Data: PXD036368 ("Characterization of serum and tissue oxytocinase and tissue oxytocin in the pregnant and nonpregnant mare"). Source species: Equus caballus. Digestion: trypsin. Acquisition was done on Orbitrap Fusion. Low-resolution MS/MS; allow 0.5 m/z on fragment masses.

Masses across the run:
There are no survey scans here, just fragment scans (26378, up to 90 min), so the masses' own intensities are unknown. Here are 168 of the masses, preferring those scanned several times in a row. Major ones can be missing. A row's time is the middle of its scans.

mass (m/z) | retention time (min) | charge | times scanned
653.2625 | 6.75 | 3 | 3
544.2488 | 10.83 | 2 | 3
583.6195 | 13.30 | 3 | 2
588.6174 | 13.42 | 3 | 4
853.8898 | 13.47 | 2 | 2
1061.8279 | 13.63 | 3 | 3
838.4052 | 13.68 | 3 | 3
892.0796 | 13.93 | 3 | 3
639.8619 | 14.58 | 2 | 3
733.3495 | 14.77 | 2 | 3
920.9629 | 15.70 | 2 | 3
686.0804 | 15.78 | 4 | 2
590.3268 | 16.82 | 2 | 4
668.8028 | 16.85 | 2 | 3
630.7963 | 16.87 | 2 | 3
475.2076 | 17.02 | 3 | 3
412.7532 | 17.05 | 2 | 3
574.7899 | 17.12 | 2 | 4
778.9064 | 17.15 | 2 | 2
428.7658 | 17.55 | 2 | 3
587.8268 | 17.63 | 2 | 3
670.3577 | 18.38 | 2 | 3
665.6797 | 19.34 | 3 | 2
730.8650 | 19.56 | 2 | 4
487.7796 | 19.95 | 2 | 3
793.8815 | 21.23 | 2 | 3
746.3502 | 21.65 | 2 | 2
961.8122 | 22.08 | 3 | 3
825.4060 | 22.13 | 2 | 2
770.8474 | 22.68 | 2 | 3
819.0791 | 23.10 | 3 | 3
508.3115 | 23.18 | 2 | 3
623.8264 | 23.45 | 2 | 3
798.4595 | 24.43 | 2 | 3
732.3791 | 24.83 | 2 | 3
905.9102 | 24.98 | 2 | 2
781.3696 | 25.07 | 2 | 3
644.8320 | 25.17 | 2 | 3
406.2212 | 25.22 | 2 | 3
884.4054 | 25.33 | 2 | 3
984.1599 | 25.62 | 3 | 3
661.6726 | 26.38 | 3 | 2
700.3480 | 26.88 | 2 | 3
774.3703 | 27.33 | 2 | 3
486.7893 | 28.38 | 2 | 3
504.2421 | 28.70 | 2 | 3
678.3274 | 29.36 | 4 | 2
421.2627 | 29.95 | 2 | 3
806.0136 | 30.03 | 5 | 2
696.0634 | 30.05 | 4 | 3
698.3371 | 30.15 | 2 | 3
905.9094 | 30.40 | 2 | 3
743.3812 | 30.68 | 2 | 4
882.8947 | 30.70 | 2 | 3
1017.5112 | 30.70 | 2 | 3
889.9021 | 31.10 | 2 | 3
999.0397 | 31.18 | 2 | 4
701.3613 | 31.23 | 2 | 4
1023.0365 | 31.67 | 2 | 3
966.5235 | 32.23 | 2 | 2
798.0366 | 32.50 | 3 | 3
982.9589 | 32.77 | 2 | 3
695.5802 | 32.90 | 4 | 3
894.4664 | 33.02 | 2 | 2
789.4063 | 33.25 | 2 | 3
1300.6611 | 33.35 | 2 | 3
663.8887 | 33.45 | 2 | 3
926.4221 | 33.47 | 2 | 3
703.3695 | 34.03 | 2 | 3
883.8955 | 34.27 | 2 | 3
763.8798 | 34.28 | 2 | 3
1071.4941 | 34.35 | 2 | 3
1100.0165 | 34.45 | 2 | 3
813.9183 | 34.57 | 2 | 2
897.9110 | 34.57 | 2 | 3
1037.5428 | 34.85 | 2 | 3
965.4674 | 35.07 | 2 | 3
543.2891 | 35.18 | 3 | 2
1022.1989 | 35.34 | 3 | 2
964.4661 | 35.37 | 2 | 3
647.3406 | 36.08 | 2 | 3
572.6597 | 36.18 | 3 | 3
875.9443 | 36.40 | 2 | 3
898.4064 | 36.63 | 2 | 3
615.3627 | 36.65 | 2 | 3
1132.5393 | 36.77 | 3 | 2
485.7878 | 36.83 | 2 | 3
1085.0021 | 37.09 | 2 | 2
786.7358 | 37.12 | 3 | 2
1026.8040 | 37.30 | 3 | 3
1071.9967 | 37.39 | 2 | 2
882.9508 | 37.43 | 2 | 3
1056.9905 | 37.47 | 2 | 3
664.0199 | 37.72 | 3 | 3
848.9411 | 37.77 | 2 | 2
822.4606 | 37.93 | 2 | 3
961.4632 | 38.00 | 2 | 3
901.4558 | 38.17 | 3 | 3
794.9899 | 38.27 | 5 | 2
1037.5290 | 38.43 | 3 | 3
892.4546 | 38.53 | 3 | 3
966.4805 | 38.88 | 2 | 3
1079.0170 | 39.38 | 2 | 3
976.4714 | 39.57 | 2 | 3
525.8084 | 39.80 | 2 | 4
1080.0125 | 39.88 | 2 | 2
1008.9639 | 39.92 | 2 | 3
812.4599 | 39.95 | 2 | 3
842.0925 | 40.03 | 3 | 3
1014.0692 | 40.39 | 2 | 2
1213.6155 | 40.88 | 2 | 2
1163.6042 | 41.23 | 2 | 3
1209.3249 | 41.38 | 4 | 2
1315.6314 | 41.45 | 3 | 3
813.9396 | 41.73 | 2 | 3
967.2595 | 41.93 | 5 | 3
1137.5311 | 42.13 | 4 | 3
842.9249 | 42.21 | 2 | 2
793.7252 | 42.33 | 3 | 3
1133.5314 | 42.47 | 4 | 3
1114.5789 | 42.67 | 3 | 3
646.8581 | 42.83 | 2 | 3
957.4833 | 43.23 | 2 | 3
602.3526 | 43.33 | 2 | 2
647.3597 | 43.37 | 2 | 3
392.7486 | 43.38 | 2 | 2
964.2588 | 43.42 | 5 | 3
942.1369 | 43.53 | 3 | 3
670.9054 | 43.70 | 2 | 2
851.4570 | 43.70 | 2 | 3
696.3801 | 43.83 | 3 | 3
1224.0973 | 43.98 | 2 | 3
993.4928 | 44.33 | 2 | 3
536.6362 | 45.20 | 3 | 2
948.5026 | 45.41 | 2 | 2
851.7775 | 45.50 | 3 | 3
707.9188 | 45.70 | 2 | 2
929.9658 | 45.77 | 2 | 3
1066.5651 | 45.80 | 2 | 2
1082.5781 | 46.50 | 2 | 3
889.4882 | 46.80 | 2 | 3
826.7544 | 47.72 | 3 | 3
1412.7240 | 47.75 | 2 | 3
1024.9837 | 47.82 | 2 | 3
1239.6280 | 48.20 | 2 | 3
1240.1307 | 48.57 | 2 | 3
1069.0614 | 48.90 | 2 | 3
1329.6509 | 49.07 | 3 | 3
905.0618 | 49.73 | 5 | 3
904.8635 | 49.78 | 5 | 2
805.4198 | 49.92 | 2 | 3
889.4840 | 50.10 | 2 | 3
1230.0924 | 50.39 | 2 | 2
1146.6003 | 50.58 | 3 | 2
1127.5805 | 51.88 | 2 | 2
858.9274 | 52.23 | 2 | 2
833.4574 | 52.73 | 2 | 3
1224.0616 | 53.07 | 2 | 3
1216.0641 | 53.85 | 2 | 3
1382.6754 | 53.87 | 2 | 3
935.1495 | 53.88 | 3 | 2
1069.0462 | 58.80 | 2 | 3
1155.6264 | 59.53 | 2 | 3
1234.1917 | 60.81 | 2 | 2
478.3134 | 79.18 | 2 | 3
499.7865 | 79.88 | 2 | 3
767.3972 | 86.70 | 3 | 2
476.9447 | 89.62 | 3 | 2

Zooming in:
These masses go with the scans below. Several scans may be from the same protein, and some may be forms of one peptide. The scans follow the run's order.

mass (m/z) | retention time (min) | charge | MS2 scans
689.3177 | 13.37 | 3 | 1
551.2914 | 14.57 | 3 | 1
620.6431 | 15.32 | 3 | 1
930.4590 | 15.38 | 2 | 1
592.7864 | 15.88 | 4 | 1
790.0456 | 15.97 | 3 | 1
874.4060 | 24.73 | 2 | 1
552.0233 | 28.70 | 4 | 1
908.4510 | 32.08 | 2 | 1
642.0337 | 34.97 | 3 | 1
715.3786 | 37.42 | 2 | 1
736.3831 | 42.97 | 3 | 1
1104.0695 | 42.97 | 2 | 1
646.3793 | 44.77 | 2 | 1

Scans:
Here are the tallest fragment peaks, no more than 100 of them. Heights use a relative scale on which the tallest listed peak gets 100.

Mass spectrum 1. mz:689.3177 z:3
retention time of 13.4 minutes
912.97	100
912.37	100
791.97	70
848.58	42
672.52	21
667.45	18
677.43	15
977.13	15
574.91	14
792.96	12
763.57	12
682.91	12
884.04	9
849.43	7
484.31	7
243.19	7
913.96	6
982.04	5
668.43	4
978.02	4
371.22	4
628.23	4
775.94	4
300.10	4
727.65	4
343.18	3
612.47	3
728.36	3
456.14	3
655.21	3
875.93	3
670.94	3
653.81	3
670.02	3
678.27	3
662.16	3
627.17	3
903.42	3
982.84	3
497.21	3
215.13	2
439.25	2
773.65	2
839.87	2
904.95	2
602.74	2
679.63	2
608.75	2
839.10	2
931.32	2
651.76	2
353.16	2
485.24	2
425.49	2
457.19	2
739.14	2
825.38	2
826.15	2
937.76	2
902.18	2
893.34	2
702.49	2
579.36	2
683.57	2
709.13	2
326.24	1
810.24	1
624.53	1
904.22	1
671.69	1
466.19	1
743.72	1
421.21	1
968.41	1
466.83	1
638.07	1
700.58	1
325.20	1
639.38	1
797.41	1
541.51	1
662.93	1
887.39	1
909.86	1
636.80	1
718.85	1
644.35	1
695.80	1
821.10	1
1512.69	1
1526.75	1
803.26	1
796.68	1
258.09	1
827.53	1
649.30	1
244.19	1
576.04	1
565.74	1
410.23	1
Marked peaks:
763.57 y14++
791.97 y15++
848.58 y16++
884.04 y17++
912.37 y18++
977.13 y19++
243.19 b2
300.10 b3
371.22 b4
484.31 b5
612.47 b7
903.42 y18-H2O++
215.13 a2
485.24 b5 13C
Suggested sequence: LEGALGADTTEDGDEKSTEK (confidence 0.90)

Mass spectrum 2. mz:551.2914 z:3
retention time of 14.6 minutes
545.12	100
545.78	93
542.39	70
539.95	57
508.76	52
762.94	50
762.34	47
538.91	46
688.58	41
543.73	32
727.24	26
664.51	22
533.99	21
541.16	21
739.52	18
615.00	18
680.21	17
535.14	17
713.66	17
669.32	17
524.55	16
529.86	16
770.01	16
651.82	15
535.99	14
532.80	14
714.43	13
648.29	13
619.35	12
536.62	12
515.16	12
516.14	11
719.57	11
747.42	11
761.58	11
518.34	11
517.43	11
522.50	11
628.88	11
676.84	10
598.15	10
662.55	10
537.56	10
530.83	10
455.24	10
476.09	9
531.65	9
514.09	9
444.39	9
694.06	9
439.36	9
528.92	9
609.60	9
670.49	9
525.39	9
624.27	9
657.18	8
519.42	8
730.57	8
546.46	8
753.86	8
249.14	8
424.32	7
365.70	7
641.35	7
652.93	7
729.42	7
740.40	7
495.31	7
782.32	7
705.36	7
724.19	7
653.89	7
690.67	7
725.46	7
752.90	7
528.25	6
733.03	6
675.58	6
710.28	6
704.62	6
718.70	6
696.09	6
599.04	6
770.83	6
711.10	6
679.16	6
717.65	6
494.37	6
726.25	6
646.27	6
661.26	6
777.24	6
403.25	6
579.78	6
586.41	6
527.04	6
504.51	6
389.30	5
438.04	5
Marked peaks:
403.25 y3
669.32 y5
782.32 y6
522.50 y8++
615.00 y10++
664.51 y11++
762.34 y13++
508.76 y13+++
424.32 b4
739.52 b13++
670.49 y5 13C
Suggested sequence: KPVVGQC[+57.0215]TIEHLDR (confidence 0.99)

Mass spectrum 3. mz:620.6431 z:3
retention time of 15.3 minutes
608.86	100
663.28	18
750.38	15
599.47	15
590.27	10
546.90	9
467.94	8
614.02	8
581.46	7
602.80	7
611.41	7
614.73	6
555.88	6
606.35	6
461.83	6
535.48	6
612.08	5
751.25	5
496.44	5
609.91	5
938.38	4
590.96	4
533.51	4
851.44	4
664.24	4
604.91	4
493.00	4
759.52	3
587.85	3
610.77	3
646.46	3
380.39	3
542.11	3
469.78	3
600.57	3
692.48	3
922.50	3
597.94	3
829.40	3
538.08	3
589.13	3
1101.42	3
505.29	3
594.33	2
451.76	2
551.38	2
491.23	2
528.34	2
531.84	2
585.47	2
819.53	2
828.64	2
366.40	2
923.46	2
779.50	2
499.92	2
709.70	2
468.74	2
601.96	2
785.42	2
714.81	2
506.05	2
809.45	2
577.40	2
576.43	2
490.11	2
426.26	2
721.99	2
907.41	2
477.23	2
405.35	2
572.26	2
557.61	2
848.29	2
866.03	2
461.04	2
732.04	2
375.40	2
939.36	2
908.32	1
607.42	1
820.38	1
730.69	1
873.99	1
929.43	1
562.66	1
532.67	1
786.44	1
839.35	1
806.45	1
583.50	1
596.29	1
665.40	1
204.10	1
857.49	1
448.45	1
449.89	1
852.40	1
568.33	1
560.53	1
Marked peaks:
606.35 y6
663.28 y7
750.38 y8
851.44 y9
938.38 y10
469.78 y10++
1101.42 y11
551.38 y11++
646.46 b6
759.52 b7
922.50 b8
505.29 b9++
555.88 b10++
599.47 b11++
692.48 b13++
785.42 b15++
546.90 b10-H2O++
590.27 b11-H2O++
607.42 y6 13C
664.24 y7 13C
751.25 y8 13C
852.40 y9 13C
923.46 b8 13C
939.36 y10 13C
Suggested sequence: IPAHQVLYSTSGEDASGK (confidence 0.99)

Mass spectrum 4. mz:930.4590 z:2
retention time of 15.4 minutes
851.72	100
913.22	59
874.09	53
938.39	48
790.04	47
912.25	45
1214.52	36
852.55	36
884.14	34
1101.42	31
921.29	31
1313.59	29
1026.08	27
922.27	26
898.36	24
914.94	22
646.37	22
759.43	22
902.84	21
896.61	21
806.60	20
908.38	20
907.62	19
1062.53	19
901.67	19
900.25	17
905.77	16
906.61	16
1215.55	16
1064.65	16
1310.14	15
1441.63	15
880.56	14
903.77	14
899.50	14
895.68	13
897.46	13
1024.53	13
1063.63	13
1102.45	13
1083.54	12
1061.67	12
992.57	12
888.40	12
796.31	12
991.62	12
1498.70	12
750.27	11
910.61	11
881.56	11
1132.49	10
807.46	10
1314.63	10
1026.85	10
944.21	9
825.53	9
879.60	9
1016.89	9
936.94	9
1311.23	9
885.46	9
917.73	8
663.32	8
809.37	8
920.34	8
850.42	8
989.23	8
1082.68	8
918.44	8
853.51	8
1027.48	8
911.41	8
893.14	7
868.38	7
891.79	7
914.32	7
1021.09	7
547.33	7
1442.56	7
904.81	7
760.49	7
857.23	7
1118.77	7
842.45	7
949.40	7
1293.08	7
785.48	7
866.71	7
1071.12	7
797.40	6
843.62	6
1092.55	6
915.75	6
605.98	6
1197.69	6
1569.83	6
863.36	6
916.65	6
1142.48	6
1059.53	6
Same neutral mass as scan 3, at another charge and at about the same time. The peaks in common include scan 3's b6, b7, y7, y8, y10 and y11.
Marked peaks:
663.32 y7
750.27 y8
938.39 y10
1101.42 y11
1214.52 y12
1313.59 y13
1441.63 y14
790.04 y15++
825.53 y16++
874.09 y17++
547.33 b5
646.37 b6
759.43 b7
1197.69 b11
1498.70 b14
1569.83 b15
920.34 y10-H2O
992.57 b9-NH3
1092.55 b10-H2O
921.29 precursor-H2O++
760.49 b7 13C
1102.45 y11 13C
1215.55 y12 13C
1314.63 y13 13C
1442.56 y14 13C
Suggested sequence: IPAHQVLYSTSGEDASGK (confidence 0.99)

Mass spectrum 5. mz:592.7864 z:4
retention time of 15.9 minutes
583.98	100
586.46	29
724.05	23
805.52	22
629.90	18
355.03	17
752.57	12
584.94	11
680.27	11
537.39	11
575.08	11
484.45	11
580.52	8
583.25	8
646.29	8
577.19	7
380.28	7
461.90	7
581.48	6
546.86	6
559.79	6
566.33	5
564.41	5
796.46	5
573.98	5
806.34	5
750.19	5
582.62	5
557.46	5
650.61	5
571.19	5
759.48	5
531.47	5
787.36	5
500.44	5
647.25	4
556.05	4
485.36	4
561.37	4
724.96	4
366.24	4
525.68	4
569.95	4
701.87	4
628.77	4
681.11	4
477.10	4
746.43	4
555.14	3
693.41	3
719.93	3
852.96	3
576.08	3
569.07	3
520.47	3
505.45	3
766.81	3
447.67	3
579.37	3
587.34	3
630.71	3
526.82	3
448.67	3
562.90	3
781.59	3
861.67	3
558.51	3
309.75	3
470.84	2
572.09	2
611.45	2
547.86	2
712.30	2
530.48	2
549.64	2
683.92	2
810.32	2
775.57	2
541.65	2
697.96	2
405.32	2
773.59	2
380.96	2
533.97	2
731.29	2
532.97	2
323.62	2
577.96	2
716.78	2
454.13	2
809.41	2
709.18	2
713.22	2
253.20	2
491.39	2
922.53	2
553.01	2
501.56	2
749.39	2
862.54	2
Relative to scan 3, this peptide measures about 508.21 Da heavier. Shared peaks include that scan's b6, b7 and b8. Moved by the same mass, divided by the ion's charge: scan 3's y10++ to 724.05 (y14++ here), y11++ to 805.52 (y15++ here).
Marked peaks:
712.30 y6
586.46 y11++
629.90 y12++
680.27 y13++
724.05 y14++
805.52 y15++
537.39 y15+++
575.08 y16+++
752.57 y21+++
646.29 b6
759.48 b7
922.53 b8
Suggested sequence: IPAHQVLYSTSGEDASGKYC[+57.0215]GK (confidence 0.99)

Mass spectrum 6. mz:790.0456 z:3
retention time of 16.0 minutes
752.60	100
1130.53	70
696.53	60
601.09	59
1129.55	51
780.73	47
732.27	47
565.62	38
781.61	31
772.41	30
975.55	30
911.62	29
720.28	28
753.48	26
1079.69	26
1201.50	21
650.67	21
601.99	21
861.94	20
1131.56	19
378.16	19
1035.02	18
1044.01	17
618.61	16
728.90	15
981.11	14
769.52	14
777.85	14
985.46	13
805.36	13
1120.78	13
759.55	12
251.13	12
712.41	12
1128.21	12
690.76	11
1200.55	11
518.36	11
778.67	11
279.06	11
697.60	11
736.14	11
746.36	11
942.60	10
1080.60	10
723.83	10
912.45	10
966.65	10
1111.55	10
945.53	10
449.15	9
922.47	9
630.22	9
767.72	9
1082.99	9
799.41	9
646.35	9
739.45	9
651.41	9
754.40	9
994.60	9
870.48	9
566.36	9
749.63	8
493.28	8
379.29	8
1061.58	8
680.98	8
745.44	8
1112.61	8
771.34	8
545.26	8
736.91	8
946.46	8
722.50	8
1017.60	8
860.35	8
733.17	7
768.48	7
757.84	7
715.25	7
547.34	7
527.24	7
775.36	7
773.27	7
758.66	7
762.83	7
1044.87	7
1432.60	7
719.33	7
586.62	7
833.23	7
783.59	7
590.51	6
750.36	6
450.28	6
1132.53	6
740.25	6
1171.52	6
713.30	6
The same neutral mass as scan 5, in a different charge state and at about the same time. Shared peaks include that scan's b7, b8, y6, y11++, y12++, y14++, y15++ and y21+++.
Marked peaks:
527.24 y4
712.41 y6
799.41 y7
870.48 y8
985.46 y9
493.28 y9++
1171.52 y11
586.62 y11++
630.22 y12++
723.83 y14++
805.36 y15++
861.94 y16++
911.62 y17++
975.55 y18++
1044.01 y19++
696.53 y19+++
1079.69 y20++
720.28 y20+++
1128.21 y21++
752.60 y21+++
547.34 b5
646.35 b6
759.55 b7
922.47 b8
1082.99 b20++
1111.55 b21++
590.51 b11-H2O++
713.30 y6 13C
Suggested sequence: IPAHQVLYSTSGEDASGKYC[+57.0215]GK (confidence 0.99)

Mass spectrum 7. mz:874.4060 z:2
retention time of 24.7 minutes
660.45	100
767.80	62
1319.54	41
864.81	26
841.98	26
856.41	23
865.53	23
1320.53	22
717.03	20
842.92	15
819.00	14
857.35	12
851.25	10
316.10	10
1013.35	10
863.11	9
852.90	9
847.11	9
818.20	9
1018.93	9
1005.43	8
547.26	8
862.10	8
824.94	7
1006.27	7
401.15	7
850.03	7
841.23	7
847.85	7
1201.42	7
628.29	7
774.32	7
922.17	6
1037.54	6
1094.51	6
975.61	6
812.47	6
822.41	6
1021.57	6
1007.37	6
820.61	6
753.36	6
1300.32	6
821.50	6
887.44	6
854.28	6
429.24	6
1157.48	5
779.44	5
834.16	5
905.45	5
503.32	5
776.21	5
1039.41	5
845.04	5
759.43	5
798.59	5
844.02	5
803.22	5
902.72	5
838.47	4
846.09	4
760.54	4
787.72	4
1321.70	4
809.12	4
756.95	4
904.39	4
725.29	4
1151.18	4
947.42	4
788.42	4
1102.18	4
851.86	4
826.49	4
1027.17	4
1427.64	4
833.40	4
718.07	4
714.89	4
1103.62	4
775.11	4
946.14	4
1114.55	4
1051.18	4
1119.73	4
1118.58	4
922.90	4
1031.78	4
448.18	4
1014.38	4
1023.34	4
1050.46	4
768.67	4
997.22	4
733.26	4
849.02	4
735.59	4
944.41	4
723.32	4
Marked peaks:
448.18 y4
547.26 y5
947.42 y9
1094.51 y10
1319.54 y12
660.45 y12++
717.03 y13++
316.10 b3
429.24 b4
1201.42 b11
628.29 y6-H2O
1013.35 b9-H2O
401.15 a4
865.53 precursor-H2O++
1320.53 y12 13C
Suggested sequence: AEDLPQM[+15.9949]DDAVVDSVK (confidence 0.99)

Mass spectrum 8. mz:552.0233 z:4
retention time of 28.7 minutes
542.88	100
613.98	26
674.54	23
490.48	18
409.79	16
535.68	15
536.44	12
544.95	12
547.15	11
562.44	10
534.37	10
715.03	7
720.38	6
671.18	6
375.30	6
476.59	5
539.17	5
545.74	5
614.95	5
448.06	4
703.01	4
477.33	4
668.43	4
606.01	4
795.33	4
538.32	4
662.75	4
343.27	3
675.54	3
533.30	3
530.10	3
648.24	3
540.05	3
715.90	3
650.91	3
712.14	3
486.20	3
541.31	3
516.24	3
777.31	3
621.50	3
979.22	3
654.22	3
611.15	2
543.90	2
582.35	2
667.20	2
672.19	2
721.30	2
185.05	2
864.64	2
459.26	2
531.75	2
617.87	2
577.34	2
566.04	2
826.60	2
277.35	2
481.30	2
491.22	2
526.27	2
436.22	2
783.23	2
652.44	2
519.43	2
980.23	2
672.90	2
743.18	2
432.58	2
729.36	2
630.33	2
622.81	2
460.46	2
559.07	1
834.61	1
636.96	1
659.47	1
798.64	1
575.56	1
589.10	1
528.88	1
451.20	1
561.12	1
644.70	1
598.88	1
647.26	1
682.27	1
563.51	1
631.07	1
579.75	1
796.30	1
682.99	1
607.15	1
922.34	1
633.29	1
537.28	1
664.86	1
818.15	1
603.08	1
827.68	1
Marked peaks:
613.98 y10++
409.79 y10+++
715.03 y12++
674.54 y17+++
185.05 b2
542.88 b5
777.31 b7
490.48 b9++
543.90 b5 13C
Suggested sequence: ALDKDSFSDPYAHVSFLHR (confidence 0.98)

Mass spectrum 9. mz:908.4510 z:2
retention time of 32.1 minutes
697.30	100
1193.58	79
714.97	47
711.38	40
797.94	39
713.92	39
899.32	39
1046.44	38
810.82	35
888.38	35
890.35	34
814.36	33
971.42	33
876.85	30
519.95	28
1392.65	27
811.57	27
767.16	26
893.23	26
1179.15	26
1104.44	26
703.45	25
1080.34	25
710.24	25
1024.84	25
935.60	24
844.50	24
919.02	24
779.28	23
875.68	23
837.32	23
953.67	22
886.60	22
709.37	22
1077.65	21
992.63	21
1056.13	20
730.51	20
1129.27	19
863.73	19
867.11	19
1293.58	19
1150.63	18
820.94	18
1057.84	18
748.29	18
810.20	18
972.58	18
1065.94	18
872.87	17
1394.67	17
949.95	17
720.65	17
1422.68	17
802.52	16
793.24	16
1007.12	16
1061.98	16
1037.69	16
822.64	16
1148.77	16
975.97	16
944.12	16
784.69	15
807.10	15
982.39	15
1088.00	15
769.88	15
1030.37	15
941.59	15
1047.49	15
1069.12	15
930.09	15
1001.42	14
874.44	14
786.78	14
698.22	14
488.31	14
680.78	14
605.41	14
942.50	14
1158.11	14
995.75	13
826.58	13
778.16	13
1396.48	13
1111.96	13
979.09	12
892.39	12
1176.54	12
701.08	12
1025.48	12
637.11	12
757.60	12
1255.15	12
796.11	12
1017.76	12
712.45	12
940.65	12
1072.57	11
Marked peaks:
703.45 y6
1046.44 y10
1193.58 y11
697.30 y13++
1422.68 b14
605.41 b6-H2O
899.32 precursor-H2O++
1047.49 y10 13C
Suggested sequence: YSATTVFGANTPIVSC[+57.0215]K (confidence 0.90)

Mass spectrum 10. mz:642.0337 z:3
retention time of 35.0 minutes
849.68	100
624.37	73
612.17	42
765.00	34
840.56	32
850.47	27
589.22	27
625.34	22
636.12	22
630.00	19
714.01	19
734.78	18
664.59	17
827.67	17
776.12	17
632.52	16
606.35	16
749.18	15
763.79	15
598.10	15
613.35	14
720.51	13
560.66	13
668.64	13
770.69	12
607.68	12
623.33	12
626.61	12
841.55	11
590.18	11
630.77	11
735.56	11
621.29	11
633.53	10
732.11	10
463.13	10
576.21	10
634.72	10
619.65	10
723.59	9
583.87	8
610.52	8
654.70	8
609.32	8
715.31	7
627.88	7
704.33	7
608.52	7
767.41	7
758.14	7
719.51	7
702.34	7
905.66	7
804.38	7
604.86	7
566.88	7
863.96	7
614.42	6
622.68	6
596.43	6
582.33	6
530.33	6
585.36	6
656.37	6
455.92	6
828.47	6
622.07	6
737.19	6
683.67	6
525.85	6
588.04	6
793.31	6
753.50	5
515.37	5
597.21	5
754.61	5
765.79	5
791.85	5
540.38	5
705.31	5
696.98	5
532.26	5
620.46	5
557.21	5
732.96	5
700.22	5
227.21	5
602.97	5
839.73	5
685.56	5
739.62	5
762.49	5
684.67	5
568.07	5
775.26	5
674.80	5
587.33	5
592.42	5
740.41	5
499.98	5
Marked peaks:
532.26 y4
589.22 y5
702.34 y6
734.78 y13++
770.69 y14++
849.68 y16++
227.21 b2
656.37 b7
753.50 b8
612.17 b12++
668.64 b13++
840.56 y16-H2O++
636.12 precursor-H2O+++
590.18 y5 13C
Suggested sequence: LIGTATVPLKDLIGDQNR (confidence 0.99)

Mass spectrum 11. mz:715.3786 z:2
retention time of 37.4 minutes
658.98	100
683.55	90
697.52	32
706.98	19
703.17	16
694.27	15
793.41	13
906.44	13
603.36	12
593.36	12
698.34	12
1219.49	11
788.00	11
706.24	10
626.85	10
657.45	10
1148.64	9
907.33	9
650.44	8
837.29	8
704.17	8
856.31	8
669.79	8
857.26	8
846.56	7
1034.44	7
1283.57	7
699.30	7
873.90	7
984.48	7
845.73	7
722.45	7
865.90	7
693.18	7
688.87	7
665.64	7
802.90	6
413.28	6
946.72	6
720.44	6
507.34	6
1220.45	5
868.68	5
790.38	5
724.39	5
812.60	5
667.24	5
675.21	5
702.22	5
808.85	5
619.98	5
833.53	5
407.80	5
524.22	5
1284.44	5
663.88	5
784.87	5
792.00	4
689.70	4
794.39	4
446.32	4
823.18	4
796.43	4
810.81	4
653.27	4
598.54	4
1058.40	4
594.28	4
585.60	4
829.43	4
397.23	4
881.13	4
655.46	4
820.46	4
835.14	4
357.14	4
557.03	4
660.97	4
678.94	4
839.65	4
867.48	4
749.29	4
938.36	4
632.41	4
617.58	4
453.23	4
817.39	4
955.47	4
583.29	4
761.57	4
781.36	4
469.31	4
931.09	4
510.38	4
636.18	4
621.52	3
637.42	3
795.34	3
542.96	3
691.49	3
Marked peaks:
446.32 y3
593.36 y4
722.45 y5
793.41 y6
906.44 y7
1034.44 y8
1148.64 y9
1219.49 y10
658.98 y11++
524.22 b5
837.29 b8
984.48 b9
1283.57 b11
507.34 b5-NH3
820.46 b8-NH3
706.24 precursor-H2O++
594.28 y4 13C
794.39 y6 13C
907.33 y7 13C
1220.45 y10 13C
1284.44 b11 13C
Suggested sequence: IPANQLAEM[+15.9949]WLK (confidence 0.99)

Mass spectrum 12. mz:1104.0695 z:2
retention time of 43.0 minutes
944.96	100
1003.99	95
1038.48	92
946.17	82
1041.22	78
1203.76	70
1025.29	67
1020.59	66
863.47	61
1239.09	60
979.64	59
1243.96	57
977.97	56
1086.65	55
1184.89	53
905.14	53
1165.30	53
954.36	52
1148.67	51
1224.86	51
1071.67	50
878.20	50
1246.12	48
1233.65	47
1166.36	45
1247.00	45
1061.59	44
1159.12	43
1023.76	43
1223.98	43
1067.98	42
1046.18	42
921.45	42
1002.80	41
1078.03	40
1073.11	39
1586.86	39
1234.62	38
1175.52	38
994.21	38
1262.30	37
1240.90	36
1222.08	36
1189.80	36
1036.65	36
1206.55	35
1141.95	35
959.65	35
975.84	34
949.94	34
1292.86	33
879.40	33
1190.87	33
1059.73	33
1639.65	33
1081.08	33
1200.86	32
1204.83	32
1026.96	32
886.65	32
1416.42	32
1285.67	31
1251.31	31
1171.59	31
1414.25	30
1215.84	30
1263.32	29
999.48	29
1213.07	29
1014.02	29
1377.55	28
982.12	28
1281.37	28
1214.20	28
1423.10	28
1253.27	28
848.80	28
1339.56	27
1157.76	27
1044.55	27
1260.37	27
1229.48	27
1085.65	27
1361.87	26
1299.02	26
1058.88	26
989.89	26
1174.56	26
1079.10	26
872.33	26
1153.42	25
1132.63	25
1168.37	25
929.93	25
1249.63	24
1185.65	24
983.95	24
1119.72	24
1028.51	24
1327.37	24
Marked peaks:
921.45 y8
1020.59 y9
1148.67 y10
1377.55 y12
1639.65 y14
1059.73 b9
1586.86 b14
Suggested sequence: VIIELFDNDQVGKDEFLGR (confidence 0.90)

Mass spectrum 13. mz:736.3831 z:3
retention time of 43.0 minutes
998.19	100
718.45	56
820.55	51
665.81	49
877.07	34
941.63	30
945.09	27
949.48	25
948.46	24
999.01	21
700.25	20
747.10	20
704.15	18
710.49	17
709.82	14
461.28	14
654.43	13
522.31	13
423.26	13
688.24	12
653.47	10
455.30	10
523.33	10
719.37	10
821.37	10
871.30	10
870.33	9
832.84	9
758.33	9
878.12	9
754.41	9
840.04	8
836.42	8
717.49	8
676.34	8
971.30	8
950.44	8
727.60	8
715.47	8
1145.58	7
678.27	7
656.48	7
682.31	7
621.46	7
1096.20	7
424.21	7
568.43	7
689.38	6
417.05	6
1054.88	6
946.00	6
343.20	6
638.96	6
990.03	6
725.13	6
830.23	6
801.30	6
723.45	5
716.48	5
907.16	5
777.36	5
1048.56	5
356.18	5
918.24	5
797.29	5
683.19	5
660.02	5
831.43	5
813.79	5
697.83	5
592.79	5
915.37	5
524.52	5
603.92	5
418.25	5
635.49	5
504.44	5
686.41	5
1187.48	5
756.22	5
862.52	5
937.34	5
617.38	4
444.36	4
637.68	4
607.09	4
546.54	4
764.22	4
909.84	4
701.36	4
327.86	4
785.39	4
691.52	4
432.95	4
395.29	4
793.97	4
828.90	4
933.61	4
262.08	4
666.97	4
Marked peaks:
621.46 y5
461.28 y8++
747.10 y13++
820.55 y14++
877.07 y15++
941.63 y16++
998.19 y17++
665.81 y17+++
455.30 b4
568.43 b5
715.47 b6
1187.48 b10
718.45 y6-H2O
719.37 y6-H2O 13C
Suggested sequence: VIIELFDNDQVGKDEFLGR (confidence 0.99)

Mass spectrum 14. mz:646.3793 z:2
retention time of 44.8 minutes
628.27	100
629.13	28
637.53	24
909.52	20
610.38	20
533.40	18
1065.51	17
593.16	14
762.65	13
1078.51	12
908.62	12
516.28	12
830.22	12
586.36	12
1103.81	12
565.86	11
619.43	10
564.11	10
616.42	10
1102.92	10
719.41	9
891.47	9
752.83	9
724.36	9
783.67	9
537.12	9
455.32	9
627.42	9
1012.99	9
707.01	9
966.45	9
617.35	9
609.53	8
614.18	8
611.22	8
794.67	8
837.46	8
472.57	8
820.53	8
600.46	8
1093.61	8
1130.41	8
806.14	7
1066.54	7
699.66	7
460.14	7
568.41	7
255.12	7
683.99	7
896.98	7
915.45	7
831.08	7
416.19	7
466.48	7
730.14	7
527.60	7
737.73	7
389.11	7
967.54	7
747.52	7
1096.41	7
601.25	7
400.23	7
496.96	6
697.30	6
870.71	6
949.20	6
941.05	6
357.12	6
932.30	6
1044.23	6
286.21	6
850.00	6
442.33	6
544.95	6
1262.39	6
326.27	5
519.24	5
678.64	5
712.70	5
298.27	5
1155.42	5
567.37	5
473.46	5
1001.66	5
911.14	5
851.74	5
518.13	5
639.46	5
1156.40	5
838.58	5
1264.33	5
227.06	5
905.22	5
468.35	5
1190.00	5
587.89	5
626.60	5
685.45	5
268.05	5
Marked peaks:
389.11 y3
724.36 y6
837.46 y7
966.45 y8
1065.51 y9
533.40 y9++
227.06 b2
326.27 b3
455.32 b4
568.41 b5
519.24 y4-NH3
298.27 a3
627.42 a6
838.58 y7 13C
967.54 y8 13C
1066.54 y9 13C
Suggested sequence: ILVELSTFLEK (confidence 0.90)

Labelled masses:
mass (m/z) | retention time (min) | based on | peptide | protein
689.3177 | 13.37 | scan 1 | LEGALGADTTEDGDEKSTEK | MYOF
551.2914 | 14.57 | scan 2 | KPVVGQC[+57.0215]TIEHLDR | MYOF
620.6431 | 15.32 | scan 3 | IPAHQVLYSTSGEDASGK | MYOF
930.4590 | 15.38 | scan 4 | IPAHQVLYSTSGEDASGK | MYOF
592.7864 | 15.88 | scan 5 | IPAHQVLYSTSGEDASGKYC[+57.0215]GK | MYOF
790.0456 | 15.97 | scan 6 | IPAHQVLYSTSGEDASGKYC[+57.0215]GK | MYOF
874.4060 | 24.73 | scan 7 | AEDLPQM[+15.9949]DDAVVDSVK | a variant or close relative of MYOF
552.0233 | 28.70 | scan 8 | ALDKDSFSDPYAHVSFLHR | MYOF
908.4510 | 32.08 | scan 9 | YSATTVFGANTPIVSC[+57.0215]K | MYOF
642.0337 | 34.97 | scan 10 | LIGTATVPLKDLIGDQNR | MYOF
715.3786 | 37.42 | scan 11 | IPANQLAEM[+15.9949]WLK | MYOF
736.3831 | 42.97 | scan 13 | VIIELFDNDQVGKDEFLGR | MYOF
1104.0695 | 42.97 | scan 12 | VIIELFDNDQVGKDEFLGR | MYOF
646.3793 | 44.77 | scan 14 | ILVELSTFLEK | MYOF

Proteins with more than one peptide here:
- Scans 1, 2, 3, 4, 5, 6, 7, 8, 9, 10, 11, 12, 13 and 14: 11 peptides of Myoferlin (MYOF, A0A9L0RZW6) or of its close relatives.